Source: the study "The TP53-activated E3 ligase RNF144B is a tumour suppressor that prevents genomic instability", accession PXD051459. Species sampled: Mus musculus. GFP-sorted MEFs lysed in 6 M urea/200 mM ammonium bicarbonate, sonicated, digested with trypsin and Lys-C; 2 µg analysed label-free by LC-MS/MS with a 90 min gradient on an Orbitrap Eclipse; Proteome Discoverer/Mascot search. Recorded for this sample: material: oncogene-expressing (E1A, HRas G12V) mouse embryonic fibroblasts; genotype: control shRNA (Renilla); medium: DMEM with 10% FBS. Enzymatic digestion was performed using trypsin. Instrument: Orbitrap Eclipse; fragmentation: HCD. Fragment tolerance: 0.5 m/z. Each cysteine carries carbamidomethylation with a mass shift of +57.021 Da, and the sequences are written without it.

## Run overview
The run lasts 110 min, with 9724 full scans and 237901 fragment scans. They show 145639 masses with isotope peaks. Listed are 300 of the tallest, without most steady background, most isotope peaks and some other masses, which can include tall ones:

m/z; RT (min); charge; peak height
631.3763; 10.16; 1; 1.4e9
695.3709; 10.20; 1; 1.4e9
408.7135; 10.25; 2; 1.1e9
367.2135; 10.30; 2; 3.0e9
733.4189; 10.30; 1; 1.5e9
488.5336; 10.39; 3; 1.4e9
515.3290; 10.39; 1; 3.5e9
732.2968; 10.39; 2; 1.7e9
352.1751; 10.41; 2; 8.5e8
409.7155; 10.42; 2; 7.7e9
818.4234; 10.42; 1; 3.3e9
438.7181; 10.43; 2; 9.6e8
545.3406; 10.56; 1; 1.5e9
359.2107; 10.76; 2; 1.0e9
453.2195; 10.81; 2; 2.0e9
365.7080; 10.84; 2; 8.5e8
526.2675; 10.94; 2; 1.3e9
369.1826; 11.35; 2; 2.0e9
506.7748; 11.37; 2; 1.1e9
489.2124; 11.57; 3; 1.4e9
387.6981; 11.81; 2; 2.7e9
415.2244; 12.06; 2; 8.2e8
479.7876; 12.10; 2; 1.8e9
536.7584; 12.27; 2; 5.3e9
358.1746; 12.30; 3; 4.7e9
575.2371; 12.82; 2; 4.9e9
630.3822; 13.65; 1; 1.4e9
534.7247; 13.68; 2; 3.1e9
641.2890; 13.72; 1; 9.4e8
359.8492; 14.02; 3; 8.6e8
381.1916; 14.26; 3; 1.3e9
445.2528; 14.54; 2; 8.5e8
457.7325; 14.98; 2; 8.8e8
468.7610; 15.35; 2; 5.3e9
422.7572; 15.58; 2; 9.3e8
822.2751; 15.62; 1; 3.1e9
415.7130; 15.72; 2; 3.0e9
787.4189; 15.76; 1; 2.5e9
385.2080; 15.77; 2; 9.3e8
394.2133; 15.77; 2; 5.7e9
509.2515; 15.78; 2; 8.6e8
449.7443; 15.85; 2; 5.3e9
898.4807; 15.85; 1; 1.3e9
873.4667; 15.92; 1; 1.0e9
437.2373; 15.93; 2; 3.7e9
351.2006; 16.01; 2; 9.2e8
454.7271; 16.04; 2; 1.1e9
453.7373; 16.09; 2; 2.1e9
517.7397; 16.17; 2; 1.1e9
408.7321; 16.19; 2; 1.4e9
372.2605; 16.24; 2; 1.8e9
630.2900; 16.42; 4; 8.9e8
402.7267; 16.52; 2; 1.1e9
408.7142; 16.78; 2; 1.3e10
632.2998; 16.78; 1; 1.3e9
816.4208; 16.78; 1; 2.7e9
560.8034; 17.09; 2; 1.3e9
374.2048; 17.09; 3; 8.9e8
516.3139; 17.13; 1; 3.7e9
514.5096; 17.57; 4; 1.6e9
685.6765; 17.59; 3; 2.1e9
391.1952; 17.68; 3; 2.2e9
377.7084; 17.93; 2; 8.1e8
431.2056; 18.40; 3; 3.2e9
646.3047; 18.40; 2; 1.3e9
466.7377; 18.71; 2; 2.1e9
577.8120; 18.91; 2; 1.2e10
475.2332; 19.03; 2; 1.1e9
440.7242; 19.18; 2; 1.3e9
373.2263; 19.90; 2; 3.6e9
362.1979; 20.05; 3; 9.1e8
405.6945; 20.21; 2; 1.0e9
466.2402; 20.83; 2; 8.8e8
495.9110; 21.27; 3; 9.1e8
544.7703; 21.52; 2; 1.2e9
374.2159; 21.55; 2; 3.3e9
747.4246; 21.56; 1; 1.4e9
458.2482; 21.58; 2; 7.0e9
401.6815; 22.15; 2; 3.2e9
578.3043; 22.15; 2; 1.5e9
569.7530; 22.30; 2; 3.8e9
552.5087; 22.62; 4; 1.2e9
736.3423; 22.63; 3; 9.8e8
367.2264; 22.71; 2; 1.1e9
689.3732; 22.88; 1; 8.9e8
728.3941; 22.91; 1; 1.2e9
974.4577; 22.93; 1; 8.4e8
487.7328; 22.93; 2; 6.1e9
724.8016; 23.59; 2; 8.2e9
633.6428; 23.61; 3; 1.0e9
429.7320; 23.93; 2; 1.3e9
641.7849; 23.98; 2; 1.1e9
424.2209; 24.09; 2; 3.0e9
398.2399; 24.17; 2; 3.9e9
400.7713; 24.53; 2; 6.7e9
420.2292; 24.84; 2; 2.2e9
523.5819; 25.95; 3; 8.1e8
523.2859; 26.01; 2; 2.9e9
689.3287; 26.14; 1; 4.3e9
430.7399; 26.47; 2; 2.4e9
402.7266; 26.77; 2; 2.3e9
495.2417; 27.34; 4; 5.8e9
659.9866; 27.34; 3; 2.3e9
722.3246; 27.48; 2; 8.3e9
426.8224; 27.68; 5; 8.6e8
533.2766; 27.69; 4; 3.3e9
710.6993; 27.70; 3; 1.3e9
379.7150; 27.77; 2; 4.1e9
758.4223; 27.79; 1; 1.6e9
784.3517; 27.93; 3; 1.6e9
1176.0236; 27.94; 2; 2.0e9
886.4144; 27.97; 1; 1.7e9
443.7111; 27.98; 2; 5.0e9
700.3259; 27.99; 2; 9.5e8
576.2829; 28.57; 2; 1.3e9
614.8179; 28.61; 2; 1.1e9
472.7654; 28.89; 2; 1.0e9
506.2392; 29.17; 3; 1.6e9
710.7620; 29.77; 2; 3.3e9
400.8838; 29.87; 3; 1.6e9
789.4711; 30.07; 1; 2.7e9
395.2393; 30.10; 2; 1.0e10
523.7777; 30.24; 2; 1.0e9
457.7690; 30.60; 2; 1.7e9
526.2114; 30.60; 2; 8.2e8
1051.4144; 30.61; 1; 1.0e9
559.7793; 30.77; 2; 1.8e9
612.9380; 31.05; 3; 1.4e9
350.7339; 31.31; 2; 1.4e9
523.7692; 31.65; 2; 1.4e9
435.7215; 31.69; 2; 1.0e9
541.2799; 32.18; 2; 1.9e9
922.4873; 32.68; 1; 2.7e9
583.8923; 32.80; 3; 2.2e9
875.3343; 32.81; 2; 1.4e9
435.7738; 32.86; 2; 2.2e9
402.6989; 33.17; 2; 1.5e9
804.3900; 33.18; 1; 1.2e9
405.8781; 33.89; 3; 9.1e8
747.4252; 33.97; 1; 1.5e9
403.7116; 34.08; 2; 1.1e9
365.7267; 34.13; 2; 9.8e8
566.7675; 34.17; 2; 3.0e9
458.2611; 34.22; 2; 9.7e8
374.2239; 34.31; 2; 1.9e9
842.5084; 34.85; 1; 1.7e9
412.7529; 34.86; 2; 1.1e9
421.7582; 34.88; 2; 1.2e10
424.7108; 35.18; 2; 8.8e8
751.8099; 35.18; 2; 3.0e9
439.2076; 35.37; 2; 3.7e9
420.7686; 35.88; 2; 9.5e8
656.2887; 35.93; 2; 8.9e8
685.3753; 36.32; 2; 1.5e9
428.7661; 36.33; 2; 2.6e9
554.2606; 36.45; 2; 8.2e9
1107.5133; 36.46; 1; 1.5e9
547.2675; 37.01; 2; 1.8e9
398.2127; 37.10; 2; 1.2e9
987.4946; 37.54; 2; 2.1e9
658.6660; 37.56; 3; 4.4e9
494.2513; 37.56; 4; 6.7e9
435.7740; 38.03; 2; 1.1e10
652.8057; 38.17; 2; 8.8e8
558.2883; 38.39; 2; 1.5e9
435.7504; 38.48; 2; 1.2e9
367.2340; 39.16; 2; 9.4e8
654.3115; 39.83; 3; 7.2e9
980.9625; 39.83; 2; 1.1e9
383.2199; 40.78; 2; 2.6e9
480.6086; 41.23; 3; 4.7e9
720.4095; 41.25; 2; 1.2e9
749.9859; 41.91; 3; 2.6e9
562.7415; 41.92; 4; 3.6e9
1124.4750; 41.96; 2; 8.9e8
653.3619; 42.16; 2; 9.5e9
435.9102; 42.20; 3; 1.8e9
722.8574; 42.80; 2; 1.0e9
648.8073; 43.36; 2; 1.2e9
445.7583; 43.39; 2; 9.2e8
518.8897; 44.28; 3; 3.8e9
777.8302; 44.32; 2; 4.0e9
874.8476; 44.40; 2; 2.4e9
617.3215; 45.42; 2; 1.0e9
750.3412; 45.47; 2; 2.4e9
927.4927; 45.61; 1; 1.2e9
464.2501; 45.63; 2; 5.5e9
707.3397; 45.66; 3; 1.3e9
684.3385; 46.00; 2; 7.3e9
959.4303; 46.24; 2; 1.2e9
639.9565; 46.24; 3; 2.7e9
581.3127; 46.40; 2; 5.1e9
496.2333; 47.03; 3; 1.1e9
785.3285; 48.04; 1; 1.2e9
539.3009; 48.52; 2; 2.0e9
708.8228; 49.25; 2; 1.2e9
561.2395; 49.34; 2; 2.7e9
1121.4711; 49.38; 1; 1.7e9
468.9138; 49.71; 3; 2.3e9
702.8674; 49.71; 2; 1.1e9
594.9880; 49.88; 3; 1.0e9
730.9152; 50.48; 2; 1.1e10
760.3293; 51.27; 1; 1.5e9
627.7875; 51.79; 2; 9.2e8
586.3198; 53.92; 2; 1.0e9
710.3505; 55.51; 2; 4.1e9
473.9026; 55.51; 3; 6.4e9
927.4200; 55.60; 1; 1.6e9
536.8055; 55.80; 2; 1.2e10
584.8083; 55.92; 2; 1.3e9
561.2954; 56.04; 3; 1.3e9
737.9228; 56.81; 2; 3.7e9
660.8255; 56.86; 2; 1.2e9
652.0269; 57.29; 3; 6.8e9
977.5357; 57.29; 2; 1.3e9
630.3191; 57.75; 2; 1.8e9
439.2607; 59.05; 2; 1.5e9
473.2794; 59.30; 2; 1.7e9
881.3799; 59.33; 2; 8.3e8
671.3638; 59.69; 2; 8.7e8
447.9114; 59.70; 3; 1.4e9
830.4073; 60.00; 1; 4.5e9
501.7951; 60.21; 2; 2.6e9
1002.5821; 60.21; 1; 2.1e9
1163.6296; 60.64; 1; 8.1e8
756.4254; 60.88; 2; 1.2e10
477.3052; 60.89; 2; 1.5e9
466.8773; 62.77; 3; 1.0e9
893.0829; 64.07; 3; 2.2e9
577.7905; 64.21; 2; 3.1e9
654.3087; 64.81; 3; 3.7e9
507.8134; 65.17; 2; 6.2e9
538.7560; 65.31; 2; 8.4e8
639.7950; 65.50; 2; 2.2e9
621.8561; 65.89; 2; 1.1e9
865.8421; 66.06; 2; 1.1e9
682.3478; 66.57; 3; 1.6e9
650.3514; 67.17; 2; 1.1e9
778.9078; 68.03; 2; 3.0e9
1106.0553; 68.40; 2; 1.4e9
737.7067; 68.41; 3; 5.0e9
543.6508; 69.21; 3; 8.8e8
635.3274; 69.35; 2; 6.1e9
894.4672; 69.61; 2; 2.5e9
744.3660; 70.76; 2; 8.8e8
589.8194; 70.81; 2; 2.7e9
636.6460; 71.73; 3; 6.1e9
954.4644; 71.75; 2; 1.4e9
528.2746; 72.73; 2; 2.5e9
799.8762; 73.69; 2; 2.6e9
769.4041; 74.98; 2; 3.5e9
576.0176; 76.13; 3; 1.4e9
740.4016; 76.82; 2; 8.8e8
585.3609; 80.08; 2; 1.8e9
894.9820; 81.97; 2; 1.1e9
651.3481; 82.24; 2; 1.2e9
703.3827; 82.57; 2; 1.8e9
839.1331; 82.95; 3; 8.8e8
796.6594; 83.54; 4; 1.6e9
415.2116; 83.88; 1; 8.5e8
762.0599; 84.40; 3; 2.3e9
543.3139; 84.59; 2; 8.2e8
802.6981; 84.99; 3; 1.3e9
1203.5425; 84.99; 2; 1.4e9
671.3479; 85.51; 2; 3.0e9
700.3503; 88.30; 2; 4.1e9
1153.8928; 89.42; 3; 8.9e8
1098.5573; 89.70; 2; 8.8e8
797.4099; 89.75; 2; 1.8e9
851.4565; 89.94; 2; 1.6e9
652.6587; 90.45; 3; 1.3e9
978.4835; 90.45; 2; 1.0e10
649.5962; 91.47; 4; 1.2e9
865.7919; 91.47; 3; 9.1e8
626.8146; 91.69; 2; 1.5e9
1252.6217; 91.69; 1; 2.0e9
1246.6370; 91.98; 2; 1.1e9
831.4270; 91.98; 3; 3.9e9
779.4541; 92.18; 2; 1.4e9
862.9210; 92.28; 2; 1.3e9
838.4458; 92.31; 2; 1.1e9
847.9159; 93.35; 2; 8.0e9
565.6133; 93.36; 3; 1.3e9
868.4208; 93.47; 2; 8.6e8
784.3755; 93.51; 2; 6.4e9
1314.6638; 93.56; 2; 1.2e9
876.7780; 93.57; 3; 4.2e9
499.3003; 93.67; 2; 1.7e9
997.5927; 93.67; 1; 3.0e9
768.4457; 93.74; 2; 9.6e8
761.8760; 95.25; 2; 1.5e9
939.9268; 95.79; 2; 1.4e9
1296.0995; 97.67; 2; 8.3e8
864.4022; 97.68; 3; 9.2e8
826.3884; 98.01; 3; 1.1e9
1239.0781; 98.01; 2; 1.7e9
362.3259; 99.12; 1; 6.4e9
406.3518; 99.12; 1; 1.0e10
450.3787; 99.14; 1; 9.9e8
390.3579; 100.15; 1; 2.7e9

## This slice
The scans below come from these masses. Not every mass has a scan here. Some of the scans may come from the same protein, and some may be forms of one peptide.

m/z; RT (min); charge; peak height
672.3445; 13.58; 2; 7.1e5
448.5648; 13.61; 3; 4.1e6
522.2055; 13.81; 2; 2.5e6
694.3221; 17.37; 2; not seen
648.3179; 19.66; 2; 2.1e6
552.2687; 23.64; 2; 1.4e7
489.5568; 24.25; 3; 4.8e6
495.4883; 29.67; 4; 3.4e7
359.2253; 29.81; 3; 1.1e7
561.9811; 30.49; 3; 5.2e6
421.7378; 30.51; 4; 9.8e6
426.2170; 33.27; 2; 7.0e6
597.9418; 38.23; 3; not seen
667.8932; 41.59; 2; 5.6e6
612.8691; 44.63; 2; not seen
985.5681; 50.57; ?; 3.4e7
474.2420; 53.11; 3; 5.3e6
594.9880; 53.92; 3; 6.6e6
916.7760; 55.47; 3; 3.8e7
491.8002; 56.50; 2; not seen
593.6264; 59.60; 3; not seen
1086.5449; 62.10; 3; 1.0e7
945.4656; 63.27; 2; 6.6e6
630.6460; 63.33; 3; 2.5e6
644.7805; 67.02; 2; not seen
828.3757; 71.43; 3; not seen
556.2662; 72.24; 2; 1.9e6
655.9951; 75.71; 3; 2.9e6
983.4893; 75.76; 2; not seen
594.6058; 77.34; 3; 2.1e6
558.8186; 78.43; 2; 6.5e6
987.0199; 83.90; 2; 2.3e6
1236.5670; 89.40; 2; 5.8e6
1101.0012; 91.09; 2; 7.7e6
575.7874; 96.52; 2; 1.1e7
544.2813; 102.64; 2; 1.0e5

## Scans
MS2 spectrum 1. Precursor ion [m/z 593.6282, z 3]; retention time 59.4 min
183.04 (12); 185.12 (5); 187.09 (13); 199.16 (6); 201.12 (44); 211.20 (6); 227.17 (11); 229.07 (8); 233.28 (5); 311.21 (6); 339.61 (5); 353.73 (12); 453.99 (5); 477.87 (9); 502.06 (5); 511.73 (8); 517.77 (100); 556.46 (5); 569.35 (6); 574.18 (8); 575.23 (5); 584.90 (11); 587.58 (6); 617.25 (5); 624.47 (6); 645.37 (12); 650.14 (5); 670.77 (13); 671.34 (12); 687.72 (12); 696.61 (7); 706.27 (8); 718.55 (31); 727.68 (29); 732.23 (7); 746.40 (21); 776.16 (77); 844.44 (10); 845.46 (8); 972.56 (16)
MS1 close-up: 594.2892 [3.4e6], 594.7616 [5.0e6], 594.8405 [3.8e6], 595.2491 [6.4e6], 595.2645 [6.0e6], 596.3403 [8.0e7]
Plausible peptides:
- DLPINDEHVTAGPSWK 99%
From: Cyclin-A2 (Ccna2, P51943)
Fragment ions: a2 (201.12), b2 (229.07), y10²⁺ (556.46), y5 (574.18), y6 (645.37), y12²⁺ (670.77), y13-H2O²⁺ (718.55), y13²⁺ (727.68), y7 (746.40), y14²⁺ (776.16)

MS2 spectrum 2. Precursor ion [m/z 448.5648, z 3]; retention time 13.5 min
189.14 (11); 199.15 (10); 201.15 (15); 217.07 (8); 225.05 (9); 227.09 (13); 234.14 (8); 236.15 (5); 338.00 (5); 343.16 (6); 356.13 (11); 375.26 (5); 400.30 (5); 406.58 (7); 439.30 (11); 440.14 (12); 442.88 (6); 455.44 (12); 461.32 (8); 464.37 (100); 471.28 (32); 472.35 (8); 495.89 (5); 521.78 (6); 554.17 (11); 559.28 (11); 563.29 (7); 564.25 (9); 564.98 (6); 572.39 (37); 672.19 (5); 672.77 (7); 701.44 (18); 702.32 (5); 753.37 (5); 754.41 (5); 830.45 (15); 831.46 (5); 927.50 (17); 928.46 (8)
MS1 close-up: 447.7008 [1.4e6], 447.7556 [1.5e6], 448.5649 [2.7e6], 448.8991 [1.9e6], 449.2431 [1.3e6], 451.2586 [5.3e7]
Plausible peptides:
- TVTDPEETPARK 99%
From: Splicing regulator SDE2 (Sde2, Q8K1J5)
Fragment ions: b2 (201.15), y4²⁺ (236.15), y8-H2O²⁺ (455.44), y8²⁺ (464.37), y4 (471.28), y4 M+1 (472.35), y10-H2O²⁺ (563.29), y5 (572.39), y6 (701.44), y6 M+1 (702.32), b7-H2O (754.41), y7 (830.45), y7 M+1 (831.46), y8 (927.50), y8 M+1 (928.46)

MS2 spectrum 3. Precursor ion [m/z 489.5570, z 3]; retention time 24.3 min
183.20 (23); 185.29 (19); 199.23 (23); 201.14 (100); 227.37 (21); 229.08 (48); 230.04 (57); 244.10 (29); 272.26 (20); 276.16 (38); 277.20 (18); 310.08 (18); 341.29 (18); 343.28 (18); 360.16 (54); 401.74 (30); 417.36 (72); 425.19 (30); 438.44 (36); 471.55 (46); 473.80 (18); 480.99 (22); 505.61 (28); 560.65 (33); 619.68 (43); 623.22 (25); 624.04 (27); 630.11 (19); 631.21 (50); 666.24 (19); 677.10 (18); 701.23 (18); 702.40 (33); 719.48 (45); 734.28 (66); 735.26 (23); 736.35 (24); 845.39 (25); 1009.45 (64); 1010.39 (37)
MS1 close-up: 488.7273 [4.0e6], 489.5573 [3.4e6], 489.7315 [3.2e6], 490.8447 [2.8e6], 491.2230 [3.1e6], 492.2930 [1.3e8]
Plausible peptides: unknown

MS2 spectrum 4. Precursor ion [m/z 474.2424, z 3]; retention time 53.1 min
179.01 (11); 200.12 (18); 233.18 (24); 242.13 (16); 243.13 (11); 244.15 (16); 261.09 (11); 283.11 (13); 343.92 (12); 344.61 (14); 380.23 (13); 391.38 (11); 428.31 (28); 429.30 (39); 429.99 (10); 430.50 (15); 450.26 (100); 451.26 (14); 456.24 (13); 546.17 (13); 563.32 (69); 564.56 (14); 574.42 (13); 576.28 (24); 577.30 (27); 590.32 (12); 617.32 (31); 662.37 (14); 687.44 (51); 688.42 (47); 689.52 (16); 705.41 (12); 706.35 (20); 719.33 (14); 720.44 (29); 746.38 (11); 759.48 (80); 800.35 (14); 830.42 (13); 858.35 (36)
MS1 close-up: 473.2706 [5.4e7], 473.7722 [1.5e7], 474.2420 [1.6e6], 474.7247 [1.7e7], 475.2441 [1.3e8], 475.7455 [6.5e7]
Plausible peptides:
- RDCGGAAAVLGAFR 90%
From: Probable aminopeptidase NPEPL1 (Npepl1, Q6NSR8)
Fragment ions: a2 (244.15), b7²⁺ (344.61), b8²⁺ (380.23), y4 (450.26), y4 M+1 (451.26), b5 (546.17), y5 (563.32), b6 (617.32), y6 (662.37), b8 (759.48), b9 (858.35)

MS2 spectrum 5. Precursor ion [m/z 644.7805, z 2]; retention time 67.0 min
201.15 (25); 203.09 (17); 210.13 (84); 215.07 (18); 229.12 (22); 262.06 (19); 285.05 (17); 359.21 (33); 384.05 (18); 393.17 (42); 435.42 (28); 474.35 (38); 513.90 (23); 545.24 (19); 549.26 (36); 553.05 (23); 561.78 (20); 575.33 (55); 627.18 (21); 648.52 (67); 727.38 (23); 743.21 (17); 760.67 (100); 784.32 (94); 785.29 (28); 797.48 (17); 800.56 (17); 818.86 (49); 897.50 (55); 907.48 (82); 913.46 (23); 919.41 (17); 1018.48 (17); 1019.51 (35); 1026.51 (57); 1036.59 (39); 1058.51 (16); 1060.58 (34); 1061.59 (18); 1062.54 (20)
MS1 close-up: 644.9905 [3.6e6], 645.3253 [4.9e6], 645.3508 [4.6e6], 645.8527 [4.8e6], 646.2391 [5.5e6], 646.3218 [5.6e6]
Plausible peptides:
- SVDSDEEPAPDK 15%
- CTLM[+15.9949]KTRDCS via the M+1 peak 10%
From: Tumor necrosis factor receptor superfamily member EDAR (Edar, Q9R187), if the peptide is right
Fragment ions (first sequence): y2 (262.06), y3 (359.21), y7²⁺ (393.17)

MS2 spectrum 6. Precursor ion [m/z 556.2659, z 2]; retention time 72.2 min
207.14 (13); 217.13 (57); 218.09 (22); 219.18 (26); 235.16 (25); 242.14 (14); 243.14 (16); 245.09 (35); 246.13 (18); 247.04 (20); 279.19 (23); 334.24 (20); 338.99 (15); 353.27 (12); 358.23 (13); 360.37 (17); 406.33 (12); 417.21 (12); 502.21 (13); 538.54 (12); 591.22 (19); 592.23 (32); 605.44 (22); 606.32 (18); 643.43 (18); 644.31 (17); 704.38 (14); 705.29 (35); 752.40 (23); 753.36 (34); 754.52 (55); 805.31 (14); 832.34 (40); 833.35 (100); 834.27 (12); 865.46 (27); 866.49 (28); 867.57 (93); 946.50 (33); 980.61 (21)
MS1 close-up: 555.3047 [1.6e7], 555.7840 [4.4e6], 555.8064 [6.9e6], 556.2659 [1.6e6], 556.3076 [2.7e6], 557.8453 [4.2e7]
Plausible peptides:
- MNIMDFNVK 90%
From: Endophilin-B1 (Sh3glb1, Q9JK48)
Fragment ions: y3 (360.37), b5 or y5-NH3 (605.44), b6 (752.40), y6 (753.36), y7 or b7 (866.49), y8 (980.61)

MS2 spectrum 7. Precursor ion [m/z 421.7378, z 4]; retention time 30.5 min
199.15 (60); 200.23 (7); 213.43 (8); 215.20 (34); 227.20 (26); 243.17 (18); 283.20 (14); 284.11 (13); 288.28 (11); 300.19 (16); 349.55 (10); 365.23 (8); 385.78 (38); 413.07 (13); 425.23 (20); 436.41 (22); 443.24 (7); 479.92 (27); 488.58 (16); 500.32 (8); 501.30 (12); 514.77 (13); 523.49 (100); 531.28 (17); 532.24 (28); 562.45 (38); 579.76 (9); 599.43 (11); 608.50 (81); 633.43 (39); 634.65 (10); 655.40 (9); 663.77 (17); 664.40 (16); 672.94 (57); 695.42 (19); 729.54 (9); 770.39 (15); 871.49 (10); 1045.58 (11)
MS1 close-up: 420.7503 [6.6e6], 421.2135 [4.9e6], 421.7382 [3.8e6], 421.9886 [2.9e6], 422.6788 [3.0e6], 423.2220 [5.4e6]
Plausible peptides:
- LLLEGISSTHAHHLR 99%
From: Endophilin-B1 (Sh3glb1, Q9JK48)
Fragment ions: a2 (199.15), y3²⁺ (213.43), b2 (227.20), y2 (288.28), y9³⁺ (349.55), y6²⁺ (385.78), y3 (425.23), y7²⁺ (436.41), y8²⁺ (479.92), y9²⁺ (523.49), y10²⁺ (579.76), y11-H2O²⁺ (599.43), y11²⁺ (608.50), y5 (633.43), y12²⁺ (672.94), y13²⁺ (729.54), y6 (770.39), y7 (871.49), y9 (1045.58)

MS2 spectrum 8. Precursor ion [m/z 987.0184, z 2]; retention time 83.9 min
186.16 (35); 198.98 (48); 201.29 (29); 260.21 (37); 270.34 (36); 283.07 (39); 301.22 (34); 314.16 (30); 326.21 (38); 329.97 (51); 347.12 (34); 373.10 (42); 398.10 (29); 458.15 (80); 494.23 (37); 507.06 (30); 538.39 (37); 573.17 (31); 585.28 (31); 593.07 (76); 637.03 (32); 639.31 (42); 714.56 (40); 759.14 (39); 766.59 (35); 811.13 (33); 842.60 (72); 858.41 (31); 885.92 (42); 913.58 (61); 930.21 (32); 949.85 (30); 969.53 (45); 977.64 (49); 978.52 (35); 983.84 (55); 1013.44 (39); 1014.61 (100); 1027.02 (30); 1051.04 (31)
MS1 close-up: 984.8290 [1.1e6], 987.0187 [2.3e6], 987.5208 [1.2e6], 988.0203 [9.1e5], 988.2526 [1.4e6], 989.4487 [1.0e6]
Plausible peptides:
- SGGQQSQNTATAGAILDILK 90%
From: UPF0489 protein C5orf22 homolog (Q8BGC1)
Fragment ions: y2 (260.21), b4 (329.97), y3 (373.10), b5 (458.15), y6 (714.56), y8 (842.60), y9 (913.58), y10 (1014.61)

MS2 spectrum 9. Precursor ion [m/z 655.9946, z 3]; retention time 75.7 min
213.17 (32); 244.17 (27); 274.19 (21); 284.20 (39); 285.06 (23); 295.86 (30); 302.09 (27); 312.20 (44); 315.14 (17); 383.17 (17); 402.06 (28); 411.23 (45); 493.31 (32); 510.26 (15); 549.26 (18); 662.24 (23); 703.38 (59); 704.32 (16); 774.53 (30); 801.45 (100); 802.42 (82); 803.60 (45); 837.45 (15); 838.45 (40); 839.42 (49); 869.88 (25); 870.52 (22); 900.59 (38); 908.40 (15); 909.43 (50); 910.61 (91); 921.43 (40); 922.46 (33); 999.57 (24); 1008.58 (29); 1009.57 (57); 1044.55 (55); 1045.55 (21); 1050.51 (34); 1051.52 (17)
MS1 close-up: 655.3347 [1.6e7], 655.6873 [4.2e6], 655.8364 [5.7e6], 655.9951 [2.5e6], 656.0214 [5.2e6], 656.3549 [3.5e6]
Plausible peptides:
- GAVSELEHVPDAVLCDVR 90%
From: F-box/WD repeat-containing protein 8 (Fbxw8, Q8BIA4)
Fragment ions: y2 (274.19), b4 (315.14), b10²⁺ (510.26), y4 (549.26), y5 (662.24), y15²⁺ (869.88), y9 (1044.55), y9 M+1 (1045.55)

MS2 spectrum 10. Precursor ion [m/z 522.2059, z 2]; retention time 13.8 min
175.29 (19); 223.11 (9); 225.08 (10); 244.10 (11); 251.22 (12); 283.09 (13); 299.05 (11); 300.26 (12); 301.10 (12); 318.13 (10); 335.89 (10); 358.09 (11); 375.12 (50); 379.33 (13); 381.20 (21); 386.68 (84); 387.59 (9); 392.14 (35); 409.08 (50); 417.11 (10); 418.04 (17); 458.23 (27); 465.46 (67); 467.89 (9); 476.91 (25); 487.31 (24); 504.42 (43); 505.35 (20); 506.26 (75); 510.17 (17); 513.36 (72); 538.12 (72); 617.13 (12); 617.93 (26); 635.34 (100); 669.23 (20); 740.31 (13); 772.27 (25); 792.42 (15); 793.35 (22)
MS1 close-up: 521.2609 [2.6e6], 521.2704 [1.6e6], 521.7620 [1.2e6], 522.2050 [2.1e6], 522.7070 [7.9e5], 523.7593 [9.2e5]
Plausible peptides:
- [-17.0265]-QCHEMAER 99%
From: Splicing regulator SDE2 (Sde2, Q8K1J5)
Fragment ions: y1 (175.29), a2 (244.10), y5²⁺ (318.13), y3-NH3 (358.09), y3 (375.12), a3 (381.20), y6²⁺ (386.68), b3-NH3 (392.14), b3 (409.08), y4 (506.26), precursor-H2O²⁺ (513.36), b4 (538.12), y5 (635.34), b5 (669.23), b6 (740.31), y6 (772.27)

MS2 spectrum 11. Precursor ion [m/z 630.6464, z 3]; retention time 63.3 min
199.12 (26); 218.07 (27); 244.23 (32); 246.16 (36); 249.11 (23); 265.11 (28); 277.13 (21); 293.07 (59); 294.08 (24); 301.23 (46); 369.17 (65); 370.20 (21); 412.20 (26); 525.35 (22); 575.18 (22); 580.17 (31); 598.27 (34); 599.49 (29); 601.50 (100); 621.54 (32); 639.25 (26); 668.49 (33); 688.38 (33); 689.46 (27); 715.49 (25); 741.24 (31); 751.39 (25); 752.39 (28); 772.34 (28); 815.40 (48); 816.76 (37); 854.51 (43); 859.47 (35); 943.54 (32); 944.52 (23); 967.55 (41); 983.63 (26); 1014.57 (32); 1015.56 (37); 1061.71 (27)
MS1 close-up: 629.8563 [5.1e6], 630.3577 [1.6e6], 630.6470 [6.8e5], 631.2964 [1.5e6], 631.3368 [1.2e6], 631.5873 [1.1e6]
Plausible peptides:
- PSNILYVDESGNPESIR 90%
From: Ribosomal protein S6 kinase alpha-3 (Rps6ka3, P18654)
Fragment ions: y5²⁺ (301.23), b4 (412.20), b5 (525.35), y5 (601.50), b6 (688.38), y6 (715.49), y7 (772.34), y8 (859.47)

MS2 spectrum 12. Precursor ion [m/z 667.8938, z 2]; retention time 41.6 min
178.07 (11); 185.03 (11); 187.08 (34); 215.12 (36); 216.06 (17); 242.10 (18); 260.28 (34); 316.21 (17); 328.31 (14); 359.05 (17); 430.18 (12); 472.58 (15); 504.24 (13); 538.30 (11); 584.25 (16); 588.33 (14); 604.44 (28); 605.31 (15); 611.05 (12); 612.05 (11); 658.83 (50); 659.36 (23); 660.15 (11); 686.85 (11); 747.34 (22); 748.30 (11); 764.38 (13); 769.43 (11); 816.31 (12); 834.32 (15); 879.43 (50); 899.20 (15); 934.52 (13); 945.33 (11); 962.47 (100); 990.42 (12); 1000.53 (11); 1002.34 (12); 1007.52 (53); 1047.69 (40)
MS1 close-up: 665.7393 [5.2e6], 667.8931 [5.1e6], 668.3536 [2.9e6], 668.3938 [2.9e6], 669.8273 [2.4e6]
Plausible peptides:
- RNVITYSQIIK 95%
From: Rab proteins geranylgeranyltransferase component A 1 (Chm, Q9QXG2)
Fragment ions: y2-H2O (242.10), y2 (260.28), b9²⁺ (538.30), b5 (584.25), y5 (588.33), precursor-H2O²⁺ (658.83), b6 (747.34), b6 M+1 (748.30), b7-H2O (816.31), b7 (834.32), b8-NH3 (945.33), b8 (962.47)

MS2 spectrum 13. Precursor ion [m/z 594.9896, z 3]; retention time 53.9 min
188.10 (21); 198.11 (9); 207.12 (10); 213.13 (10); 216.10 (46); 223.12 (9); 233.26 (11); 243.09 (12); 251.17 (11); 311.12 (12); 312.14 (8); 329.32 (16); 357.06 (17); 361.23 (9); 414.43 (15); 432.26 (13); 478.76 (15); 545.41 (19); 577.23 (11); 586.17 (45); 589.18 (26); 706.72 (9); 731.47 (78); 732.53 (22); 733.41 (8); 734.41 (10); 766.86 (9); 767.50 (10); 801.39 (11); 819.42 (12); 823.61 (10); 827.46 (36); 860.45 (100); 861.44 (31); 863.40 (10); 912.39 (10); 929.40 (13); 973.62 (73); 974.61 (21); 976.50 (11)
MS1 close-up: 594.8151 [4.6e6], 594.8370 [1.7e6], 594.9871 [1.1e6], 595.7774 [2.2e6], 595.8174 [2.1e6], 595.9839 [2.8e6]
Plausible peptides:
- HLEINPDHPIVETLR 20%
- MNWLSRLASRVPGHR via the M+3 peak 15%
From: Heat shock protein HSP 90-beta (Hsp90ab1, P11499), if the peptide is right
Fragment ions (first sequence): a2 (223.12), b2 (251.17), y7²⁺ (414.43), b8²⁺ (478.76), y13²⁺ (766.86), b7-H2O (801.39), b7 (819.42), y14²⁺ (823.61), y7 (827.46)

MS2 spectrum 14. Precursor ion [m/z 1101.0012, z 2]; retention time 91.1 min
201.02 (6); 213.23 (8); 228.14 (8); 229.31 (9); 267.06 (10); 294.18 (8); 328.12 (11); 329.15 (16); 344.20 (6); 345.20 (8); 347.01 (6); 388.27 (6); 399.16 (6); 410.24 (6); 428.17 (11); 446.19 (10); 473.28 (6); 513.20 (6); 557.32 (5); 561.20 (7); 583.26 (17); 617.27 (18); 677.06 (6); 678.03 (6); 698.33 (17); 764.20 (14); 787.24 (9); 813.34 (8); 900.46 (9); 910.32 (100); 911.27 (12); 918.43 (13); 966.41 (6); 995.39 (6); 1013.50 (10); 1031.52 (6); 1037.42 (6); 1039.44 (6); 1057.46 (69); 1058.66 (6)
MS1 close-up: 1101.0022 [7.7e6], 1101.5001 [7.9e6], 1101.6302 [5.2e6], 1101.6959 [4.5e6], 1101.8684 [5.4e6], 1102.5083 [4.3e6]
Plausible peptides:
- TSGTVEDDLIIFPDDCEFK 99%
From: Proteasomal ubiquitin receptor ADRM1 (Adrm1, Q9JKV1)
Fragment ions: b3-H2O (228.14), y2 (294.18), b4-H2O (329.15), b5-H2O (428.17), b5 (446.19), b6-H2O (557.32), y4 (583.26), y5 (698.33), b8-H2O (787.24), y6 (813.34), b9-H2O (900.46), y7 (910.32), y7 M+1 (911.27), b9 (918.43), b10-H2O (1013.50), b10 (1031.52), y8-H2O (1039.44), y8 (1057.46), y8 M+1 (1058.66)

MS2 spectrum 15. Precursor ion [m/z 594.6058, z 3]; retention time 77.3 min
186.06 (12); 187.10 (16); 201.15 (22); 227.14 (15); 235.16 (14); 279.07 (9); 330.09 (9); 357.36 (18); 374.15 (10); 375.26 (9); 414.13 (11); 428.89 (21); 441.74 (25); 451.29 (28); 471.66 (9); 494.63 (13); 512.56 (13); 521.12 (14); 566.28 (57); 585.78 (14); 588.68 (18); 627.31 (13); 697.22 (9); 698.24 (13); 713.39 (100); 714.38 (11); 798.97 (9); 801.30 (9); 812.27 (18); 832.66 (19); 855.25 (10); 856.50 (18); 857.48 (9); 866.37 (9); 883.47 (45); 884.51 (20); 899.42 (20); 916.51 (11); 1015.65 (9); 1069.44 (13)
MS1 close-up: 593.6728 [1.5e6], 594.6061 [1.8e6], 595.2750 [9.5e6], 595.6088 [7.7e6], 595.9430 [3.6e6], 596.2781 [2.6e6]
Plausible peptides:
- ANPHNYDAWFDYLR 99%
From: Crooked neck-like protein 1 (Crnkl1, P63154)
Fragment ions: b2 (186.06), y5²⁺ (357.36), y3 (451.29), y4 (566.28), precursor-H2O³⁺ (588.68), b6 (697.22), y5 (713.39), y5 M+1 (714.38), y12²⁺ (798.97), b7 (812.27), b8-NH3 (866.37), b8 (883.47), b8 M+1 (884.51), y6 (899.42), b9 (1069.44)

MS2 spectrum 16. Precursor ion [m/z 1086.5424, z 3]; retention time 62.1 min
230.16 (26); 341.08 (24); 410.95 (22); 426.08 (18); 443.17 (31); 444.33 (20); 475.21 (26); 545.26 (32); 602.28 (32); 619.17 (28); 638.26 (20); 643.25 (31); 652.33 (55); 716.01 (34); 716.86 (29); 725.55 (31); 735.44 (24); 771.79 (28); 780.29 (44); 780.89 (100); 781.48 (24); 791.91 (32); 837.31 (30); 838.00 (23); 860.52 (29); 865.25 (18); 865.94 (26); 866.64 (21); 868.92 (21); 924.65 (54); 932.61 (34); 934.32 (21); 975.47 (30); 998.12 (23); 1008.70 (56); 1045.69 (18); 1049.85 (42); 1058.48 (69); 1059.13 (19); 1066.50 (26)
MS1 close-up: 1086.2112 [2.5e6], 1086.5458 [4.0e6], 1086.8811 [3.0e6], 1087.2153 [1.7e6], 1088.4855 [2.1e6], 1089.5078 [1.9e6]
Plausible peptides:
- HTHVQDGEAGGITQ[+0.9840]QIGATNVPLEAINEQTK 40%
- HTHVQDGEAGGITQQIGATN[+0.9840]VPLEAINEQTK 20%
- HTHVQDGEAGGITQQ[+0.9840]IGATNVPLEAINEQTK 15%
- HTHVQDGEAGGITQQIGATNVPLEAINEQTK via the M+1 peak 5%
From: Eukaryotic translation initiation factor 5B (Eif5b, Q05D44)
Fragment ions (first sequence): y2-H2O (230.16), b4 (475.21), b11²⁺ (545.26), y5 (619.17), b13²⁺ (652.33), b15-H2O²⁺ (771.79), b15²⁺ (780.89), b16²⁺ (837.31), b17²⁺ (865.94), y8 (932.61), b9 (975.47), y9 (1045.69), b21²⁺ (1058.48)

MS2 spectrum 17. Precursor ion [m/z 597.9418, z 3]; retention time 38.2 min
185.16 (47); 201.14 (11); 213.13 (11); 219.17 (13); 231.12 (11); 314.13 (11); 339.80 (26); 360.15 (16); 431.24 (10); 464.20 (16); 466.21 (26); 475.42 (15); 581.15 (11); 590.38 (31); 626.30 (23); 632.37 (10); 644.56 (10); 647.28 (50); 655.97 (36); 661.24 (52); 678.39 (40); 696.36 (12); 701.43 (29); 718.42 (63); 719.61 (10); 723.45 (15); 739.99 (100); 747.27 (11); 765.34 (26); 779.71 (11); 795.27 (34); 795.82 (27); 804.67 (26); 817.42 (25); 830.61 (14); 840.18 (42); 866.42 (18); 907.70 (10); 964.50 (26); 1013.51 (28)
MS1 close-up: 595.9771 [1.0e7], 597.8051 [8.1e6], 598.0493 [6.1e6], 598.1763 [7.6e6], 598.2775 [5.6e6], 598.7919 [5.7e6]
Plausible peptides:
- LAEPAHCFTSPDYQR 99%
From: Splicing regulator SDE2 (Sde2, Q8K1J5)
Fragment ions: b2 (185.16), b3 (314.13), y5²⁺ (339.80), b8²⁺ or b5-H2O (464.20), y3 (466.21), y4 (581.15), y10²⁺ (655.97), y5 (678.39), y12²⁺ (739.99), y6-H2O (747.27), y6 (765.34), y13²⁺ (804.67), y14²⁺ (840.18), y7 (866.42), y8 (1013.51)

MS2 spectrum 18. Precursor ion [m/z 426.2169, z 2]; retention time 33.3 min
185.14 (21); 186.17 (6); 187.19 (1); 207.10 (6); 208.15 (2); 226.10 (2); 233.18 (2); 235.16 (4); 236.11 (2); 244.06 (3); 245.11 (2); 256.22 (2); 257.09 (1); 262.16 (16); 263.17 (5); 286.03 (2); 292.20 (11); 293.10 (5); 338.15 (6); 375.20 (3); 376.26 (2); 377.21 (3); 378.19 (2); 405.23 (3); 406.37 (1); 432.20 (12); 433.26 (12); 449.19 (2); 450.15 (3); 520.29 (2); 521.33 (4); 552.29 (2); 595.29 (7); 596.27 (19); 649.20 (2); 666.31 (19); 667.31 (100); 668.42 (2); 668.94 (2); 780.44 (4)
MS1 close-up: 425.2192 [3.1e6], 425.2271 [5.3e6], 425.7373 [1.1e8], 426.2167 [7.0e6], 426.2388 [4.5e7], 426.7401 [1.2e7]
Plausible peptides:
- ALDVDYR 60%
From: Crooked neck-like protein 1 (Crnkl1, P63154), if the peptide is right
Fragment ions: b2 (185.14), y2 (338.15), y5 (667.31), y5 M+1 (668.42), y6 (780.44)

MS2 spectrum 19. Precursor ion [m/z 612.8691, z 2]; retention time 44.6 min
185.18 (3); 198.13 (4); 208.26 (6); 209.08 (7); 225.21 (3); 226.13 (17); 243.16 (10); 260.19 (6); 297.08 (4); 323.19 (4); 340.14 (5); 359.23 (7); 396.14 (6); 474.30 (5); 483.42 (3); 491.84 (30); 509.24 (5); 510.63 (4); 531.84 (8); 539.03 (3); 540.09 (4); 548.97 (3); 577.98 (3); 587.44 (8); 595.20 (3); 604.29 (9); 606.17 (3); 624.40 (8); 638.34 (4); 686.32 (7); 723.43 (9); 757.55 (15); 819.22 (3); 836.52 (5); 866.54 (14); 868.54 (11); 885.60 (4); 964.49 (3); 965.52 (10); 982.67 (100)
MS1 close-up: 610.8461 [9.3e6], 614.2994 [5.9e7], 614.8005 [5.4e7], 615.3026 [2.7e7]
Plausible peptides:
- KNPQAVLDVLK 99%
From: Serine/threonine-protein kinase PAK 2 (Pak2, Q8CIN4) (or a close relative)
Fragment ions: b2-H2O (225.21), b2-NH3 (226.13), b2 (243.16), y2 (260.19), b3-NH3 (323.19), b3 (340.14), y3 (359.23), y4 (474.30), y9²⁺ (491.84), y10²⁺ (548.97), y5 (587.44), b6 (638.34), a7 (723.43), y7 (757.55), b8 (866.54), y8-NH3 (868.54), y8 (885.60), b9 (965.52), y9 (982.67)

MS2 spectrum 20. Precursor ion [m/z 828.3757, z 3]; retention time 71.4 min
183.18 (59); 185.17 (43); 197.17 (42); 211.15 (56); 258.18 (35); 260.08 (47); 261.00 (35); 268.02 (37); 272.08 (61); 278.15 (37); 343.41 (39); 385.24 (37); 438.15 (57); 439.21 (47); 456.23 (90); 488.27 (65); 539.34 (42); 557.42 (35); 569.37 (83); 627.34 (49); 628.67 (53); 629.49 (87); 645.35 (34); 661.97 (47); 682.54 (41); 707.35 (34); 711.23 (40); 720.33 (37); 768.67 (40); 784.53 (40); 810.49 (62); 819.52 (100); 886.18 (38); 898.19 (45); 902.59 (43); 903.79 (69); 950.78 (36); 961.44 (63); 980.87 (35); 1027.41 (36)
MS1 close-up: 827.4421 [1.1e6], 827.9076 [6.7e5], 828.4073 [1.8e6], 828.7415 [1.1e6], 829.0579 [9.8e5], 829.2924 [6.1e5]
Plausible peptides: no confident match

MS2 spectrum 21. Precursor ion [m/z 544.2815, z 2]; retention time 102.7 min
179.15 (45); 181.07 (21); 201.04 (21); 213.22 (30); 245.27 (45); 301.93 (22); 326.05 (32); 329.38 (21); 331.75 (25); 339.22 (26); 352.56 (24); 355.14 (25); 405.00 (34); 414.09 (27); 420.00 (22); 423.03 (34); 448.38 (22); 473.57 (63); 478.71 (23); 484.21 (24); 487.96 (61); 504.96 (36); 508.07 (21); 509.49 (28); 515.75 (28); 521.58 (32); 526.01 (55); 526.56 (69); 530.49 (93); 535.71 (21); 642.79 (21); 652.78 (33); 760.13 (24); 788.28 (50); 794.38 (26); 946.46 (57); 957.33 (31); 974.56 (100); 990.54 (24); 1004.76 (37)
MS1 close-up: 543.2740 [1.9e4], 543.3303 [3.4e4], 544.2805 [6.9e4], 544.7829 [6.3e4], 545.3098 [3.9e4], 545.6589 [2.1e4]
Plausible peptides: no confident match

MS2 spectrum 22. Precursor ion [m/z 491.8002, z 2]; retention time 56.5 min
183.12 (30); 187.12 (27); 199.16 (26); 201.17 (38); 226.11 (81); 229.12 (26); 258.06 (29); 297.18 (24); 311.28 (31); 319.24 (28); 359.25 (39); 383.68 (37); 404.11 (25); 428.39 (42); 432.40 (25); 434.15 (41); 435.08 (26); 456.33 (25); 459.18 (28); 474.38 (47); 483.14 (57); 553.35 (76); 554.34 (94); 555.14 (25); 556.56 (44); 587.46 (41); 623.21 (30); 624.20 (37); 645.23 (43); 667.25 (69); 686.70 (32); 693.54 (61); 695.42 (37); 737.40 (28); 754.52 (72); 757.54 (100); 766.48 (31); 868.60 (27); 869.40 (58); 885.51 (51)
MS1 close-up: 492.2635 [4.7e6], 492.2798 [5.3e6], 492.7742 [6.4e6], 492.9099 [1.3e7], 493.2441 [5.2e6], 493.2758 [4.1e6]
Relative to scan 19, this peptide measures about 242.14 Da lighter. The peaks in common include scan 19's y3, y4, y5, y7 and y8. Moved by the same mass: that scan's b8 to 624.20 (b6 here).
Plausible peptides:
- PQAVLDVLK 99%
From: Serine/threonine-protein kinase PAK 2 (Pak2, Q8CIN4) (or a close relative)
Fragment ions: b2 (226.11), b3 (297.18), y3 (359.25), y4-H2O (456.33), y4 (474.38), precursor-H2O²⁺ (483.14), y5 (587.46), b6 (624.20), y6 (686.70), y7 (757.54), y8-NH3 (868.60), y8 (885.51)

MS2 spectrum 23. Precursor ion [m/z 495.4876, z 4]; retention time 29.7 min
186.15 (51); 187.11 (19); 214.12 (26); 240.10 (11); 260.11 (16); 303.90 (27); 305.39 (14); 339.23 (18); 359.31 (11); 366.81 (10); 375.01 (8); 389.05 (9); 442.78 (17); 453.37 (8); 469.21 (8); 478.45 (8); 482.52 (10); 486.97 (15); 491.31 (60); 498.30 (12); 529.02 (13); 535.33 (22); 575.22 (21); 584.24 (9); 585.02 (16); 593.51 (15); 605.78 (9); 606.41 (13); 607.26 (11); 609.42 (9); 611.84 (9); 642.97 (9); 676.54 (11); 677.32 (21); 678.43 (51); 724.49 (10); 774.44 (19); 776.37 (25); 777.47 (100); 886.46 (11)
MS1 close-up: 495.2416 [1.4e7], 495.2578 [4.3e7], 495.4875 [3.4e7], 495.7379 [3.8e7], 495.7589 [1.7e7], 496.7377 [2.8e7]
Plausible peptides:
- QQTQ[+0.9840]HAVEGDCDIHVLK 40%
- Q[+0.9840]QTQHAVEGDCDIHVLK 30%
- QQ[+0.9840]TQHAVEGDCDIHVLK 25%
From: Alpha-2-HS-glycoprotein (AHSG, P12763, Bos taurus), a common contaminant
Fragment ions (first sequence): b2-NH3 (240.10), y2 (260.11), y5²⁺ (305.39), y3 (359.31), y7²⁺ (442.78), b8-H2O²⁺ (453.37), b4-H2O (469.21), y9²⁺ (529.02), y15³⁺ (575.22), y10²⁺ (593.51), y5 (609.42), b16³⁺ or y16-H2O³⁺ (611.84), y11²⁺ (642.97), y12²⁺ (678.43), y6 (724.49), b7-H2O (776.37), b7-NH3 (777.47)

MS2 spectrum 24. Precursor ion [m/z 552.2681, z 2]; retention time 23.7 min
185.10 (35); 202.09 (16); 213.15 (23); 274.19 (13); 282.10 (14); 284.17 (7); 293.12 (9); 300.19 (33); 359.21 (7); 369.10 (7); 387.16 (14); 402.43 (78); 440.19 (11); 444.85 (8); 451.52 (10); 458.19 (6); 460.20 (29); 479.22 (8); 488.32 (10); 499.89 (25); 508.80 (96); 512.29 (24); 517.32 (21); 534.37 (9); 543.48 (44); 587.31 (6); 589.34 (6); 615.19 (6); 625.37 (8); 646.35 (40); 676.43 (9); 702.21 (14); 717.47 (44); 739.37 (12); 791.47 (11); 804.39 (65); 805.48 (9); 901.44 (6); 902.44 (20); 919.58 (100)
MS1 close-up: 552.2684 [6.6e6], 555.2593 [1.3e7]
Plausible peptides:
- SPDSAEDVRK 99%
From: Alpha-2-HS-glycoprotein (AHSG, P12763, Bos taurus), a common contaminant
Fragment ions: b2 (185.10), b3-H2O (282.10), b3 (300.19), b4-H2O (369.10), b4 (387.16), y3 (402.43), b5-H2O (440.19), b5 (458.19), y8²⁺ (460.20), b9²⁺ (479.22), y9-H2O²⁺ (499.89), y9²⁺ (508.80), y4 (517.32), precursor-H2O²⁺ (543.48), b6 (587.31), y5 (646.35), b7 (702.21), y6 (717.47), y7 (804.39), y7 M+1 (805.48), y8-H2O (901.44), y8-NH3 (902.44), y8 (919.58)

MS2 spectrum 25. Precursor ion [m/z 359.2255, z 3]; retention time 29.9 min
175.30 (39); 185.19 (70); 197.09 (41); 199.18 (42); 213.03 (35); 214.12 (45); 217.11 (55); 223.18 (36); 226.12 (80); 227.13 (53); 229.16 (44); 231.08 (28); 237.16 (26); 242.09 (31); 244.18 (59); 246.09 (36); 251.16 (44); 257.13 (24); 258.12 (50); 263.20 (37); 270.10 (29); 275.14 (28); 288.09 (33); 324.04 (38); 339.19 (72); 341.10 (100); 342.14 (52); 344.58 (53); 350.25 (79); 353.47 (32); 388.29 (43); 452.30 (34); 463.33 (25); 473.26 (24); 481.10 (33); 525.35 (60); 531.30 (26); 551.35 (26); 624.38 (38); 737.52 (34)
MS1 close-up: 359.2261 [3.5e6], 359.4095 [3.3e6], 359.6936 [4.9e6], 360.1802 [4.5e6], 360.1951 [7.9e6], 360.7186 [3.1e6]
Plausible peptides:
- PQIIVHIQK 99%
From: Dynein axonemal assembly factor 10 (Dnaaf10, Q8BGF3)
Fragment ions: b2 (226.12), y2-H2O (257.13), y4²⁺ (263.20), y2 (275.14), b3 (339.19), b6²⁺ (344.58), precursor-H2O³⁺ (353.47), y3 (388.29), b4 (452.30), y4 (525.35), b5 (551.35), y5 (624.38), y6 (737.52)

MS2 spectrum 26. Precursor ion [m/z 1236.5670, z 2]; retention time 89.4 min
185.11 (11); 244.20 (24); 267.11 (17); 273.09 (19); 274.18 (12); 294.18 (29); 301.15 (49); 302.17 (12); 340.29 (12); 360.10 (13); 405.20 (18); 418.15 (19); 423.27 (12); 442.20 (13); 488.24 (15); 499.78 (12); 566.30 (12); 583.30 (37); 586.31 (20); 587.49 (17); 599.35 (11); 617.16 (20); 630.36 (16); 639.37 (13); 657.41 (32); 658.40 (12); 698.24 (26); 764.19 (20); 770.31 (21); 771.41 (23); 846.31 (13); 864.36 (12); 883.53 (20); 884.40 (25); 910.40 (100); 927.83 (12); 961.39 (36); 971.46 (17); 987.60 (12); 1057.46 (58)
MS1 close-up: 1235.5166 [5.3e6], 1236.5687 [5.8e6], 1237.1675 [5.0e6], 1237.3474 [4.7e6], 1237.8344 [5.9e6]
Relative to scan 14, the neutral mass is about 271.13 Da heavier. Recurring here: scan 14's y2, y4, y5, y7 and y8.
Plausible peptides:
- DRTSGTVEDDLIIFPDDCEFK 90%
From: Proteasomal ubiquitin receptor ADRM1 (Adrm1, Q9JKV1)
Fragment ions: a2 (244.20), y2 (294.18), y3-H2O (405.20), y3 (423.27), b4-H2O (442.20), y4-NH3 (566.30), y4 (583.30), y5 (698.24), b8 (846.31), y7 (910.40), b9 (961.39), y8 (1057.46)

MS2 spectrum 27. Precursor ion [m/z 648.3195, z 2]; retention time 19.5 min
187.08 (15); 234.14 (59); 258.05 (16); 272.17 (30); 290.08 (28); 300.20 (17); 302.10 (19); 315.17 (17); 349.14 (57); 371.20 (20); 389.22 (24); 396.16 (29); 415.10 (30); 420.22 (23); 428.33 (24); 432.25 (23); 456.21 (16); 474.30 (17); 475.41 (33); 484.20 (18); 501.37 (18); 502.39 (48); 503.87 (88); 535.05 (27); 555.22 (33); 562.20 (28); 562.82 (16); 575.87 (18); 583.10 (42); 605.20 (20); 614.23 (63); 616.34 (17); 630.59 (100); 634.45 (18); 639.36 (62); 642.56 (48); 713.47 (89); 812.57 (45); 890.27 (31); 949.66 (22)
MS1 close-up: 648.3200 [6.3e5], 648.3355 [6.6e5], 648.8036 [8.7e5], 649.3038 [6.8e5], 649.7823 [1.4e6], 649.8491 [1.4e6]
Plausible peptides:
- GDSSHVVGEGVPR 99%
From: Biogenesis of lysosome-related organelles complex 1 subunit 4 (Bloc1s4, Q8VED2)
Fragment ions: y2 (272.17), y3 (371.20), y4 (428.33), a5 (456.21), y9²⁺ (475.41), b5 (484.20), b6 (583.10), y6 (614.23), precursor-H2O²⁺ (639.36), y7 (713.47), y8 (812.57), y9 (949.66)

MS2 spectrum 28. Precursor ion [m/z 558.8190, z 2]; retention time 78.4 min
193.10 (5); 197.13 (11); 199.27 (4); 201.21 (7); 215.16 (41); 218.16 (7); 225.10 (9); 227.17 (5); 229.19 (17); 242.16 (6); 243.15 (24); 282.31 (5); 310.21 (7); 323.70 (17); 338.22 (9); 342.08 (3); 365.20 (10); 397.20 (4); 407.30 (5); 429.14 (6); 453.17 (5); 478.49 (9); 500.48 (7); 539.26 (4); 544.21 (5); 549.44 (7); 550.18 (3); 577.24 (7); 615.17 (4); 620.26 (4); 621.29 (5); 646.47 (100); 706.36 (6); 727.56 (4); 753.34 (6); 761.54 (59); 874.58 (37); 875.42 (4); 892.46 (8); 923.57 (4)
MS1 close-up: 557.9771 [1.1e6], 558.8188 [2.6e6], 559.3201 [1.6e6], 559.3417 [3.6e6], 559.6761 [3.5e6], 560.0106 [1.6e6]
Plausible peptides:
- ELIDPALFAK 99%
From: Splicing regulator SDE2 (Sde2, Q8K1J5)
Fragment ions: y2-NH3 (201.21), a2 (215.16), y2 (218.16), b2-H2O (225.10), b2 (243.15), y6²⁺ (323.70), b3-H2O (338.22), y3 (365.20), b4-H2O (453.17), y4 (478.49), y5 (549.44), b6-H2O (621.29), y6 (646.47), y7 (761.54), y8 (874.58), y8 M+1 (875.42)

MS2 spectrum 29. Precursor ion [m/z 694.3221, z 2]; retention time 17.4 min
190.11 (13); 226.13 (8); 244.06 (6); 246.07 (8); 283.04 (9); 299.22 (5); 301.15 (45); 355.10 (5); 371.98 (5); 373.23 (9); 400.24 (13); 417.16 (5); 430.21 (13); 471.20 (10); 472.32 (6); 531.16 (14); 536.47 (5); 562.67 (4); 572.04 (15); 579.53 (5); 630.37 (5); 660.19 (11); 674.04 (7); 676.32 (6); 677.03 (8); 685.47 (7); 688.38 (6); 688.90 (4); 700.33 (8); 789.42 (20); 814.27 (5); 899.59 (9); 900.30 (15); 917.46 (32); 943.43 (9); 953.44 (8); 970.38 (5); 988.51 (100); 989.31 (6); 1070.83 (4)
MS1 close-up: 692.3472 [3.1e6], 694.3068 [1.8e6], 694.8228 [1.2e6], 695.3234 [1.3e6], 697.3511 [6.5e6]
Plausible peptides:
- DGQVAQEETGPEK 99%
From: Cell death regulator Aven (Aven, Q9D9K3)
Fragment ions: b3-H2O (283.04), b3 (301.15), y3 (373.23), b4 (400.24), y4 (430.21), b5 (471.20), y5 (531.16), y6 (660.19), precursor-H2O²⁺ (685.47), a7 (700.33), y7 (789.42), y8 (917.46), y9-H2O (970.38), y9 (988.51)

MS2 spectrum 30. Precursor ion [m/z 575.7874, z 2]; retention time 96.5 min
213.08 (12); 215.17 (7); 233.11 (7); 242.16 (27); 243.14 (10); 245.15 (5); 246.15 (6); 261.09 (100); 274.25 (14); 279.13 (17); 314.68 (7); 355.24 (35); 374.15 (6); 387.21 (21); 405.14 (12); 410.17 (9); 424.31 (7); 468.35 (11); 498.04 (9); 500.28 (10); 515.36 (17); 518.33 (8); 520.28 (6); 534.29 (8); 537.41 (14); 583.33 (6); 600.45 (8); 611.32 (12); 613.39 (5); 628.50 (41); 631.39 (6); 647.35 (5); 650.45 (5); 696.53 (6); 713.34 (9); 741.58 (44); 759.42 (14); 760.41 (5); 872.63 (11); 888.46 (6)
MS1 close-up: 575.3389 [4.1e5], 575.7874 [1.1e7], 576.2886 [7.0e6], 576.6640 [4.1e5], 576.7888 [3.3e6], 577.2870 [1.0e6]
Plausible peptides:
- IQLLCLMEM 99%
From: 26S proteasome non-ATPase regulatory subunit 13 (Psmd13, Q9WVJ2)
Fragment ions: b2 (242.16), y2-H2O (261.09), y2 (279.13), b3 (355.24), y3 (410.17), b4 (468.35), a5 (600.45), b5-NH3 (611.32), b5 (628.50), b6 (741.58), b7 (872.63)

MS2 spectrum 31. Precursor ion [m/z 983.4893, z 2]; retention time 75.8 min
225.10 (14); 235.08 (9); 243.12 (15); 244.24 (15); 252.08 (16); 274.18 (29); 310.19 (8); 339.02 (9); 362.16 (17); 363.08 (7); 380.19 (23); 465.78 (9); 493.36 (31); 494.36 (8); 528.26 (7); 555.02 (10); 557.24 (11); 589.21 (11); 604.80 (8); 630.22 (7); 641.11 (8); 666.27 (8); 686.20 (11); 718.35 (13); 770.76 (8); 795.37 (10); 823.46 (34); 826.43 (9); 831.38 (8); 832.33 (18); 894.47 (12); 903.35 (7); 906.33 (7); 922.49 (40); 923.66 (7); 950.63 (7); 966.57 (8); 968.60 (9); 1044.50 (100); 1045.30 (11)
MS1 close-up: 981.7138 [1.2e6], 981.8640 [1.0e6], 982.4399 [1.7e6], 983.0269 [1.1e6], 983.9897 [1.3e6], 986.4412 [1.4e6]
Plausible peptides:
- GAVSELEHVPDAVLCDVR 90%
From: F-box/WD repeat-containing protein 8 (Fbxw8, Q8BIA4)
Fragment ions: y2 (274.18), b6 (557.24), y11²⁺ (641.11), b7 (686.20), a8 (795.37), b8 (823.46), y14²⁺ (826.43), y7 (832.33), a9 (894.47), b9 (922.49), b9 M+1 (923.66), y9 (1044.50), y9 M+1 (1045.30)

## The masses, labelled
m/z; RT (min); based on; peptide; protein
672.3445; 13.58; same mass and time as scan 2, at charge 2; TVTDPEETPARK; Sde2
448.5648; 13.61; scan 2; TVTDPEETPARK; Sde2
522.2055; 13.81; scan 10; [-17.0265]-QCHEMAER; Sde2
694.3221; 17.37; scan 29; DGQVAQEETGPEK; Aven
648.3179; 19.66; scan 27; GDSSHVVGEGVPR; Bloc1s4
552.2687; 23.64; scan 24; SPDSAEDVRK; AHSG of Bos taurus, a contaminant
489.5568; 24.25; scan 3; unassigned; -
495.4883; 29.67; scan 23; QQTQ[+0.9840]HAVEGDCDIHVLK (site uncertain); AHSG of Bos taurus, a contaminant
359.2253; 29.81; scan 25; PQIIVHIQK; Dnaaf10
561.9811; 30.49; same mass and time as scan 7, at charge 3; LLLEGISSTHAHHLR; Sh3glb1
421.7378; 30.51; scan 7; LLLEGISSTHAHHLR; Sh3glb1
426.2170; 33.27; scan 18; ALDVDYR (uncertain); Crnkl1, if the peptide is right
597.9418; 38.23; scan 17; LAEPAHCFTSPDYQR; Sde2
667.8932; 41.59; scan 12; RNVITYSQIIK; Chm
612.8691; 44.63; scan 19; KNPQAVLDVLK; Pak2 (or a close relative)
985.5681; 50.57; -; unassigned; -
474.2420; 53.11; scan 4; RDCGGAAAVLGAFR; Npepl1
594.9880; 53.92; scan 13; HLEINPDHPIVETLR (only a guess); Hsp90ab1, if the peptide is right
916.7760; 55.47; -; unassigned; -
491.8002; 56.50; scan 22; PQAVLDVLK; Pak2 (or a close relative)
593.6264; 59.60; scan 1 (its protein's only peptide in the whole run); DLPINDEHVTAGPSWK; Ccna2 (rests on one peptide)
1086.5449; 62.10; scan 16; HTHVQDGEAGGITQ[+0.9840]QIGATNVPLEAINEQTK (modification uncertain); Eif5b
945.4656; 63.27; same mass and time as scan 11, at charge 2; PSNILYVDESGNPESIR; Rps6ka3
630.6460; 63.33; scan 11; PSNILYVDESGNPESIR; Rps6ka3
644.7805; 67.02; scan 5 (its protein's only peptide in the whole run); SVDSDEEPAPDK (only a guess); Edar, if the peptide is right (rests on one peptide)
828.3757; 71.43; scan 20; unassigned; -
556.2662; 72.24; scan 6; MNIMDFNVK; Sh3glb1
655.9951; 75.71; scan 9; GAVSELEHVPDAVLCDVR; Fbxw8
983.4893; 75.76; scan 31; GAVSELEHVPDAVLCDVR; Fbxw8
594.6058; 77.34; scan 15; ANPHNYDAWFDYLR; Crnkl1
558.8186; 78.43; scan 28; ELIDPALFAK; Sde2
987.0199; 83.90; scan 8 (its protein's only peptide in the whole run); SGGQQSQNTATAGAILDILK; UPF0489 protein C5orf22 homolog (Q8BGC1) (rests on one peptide)
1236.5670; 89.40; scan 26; DRTSGTVEDDLIIFPDDCEFK; Adrm1
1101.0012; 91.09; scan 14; TSGTVEDDLIIFPDDCEFK; Adrm1
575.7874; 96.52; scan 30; IQLLCLMEM; Psmd13
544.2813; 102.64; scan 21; unassigned; -

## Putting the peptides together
- Scans 2, 10, 17 and 28: 4 peptides of Splicing regulator SDE2 (Sde2, Q8K1J5). These scans cover residues 144-166, 317-328 and 432-441 of its 448 residues.
- Scans 6 and 7: 2 peptides of Endophilin-B1 (Sh3glb1, Q9JK48). These scans cover residues 1-9 and 211-225 of its 365 residues.
- Scans 14 and 26: 2 peptides of Proteasomal ubiquitin receptor ADRM1 (Adrm1, Q9JKV1). These scans cover residues 63-83 of its 407 residues.
- Scans 19 and 22: 2 peptides of Serine/threonine-protein kinase PAK 2 (Pak2, Q8CIN4). These scans cover residues 118-128 of its 524 residues. Each could also come from a close relative.
- Scans 23 and 24: 2 peptides of Alpha-2-HS-glycoprotein (AHSG, P12763, Bos taurus), a common contaminant. These scans cover residues 104-120 and 135-144 of its 359 residues.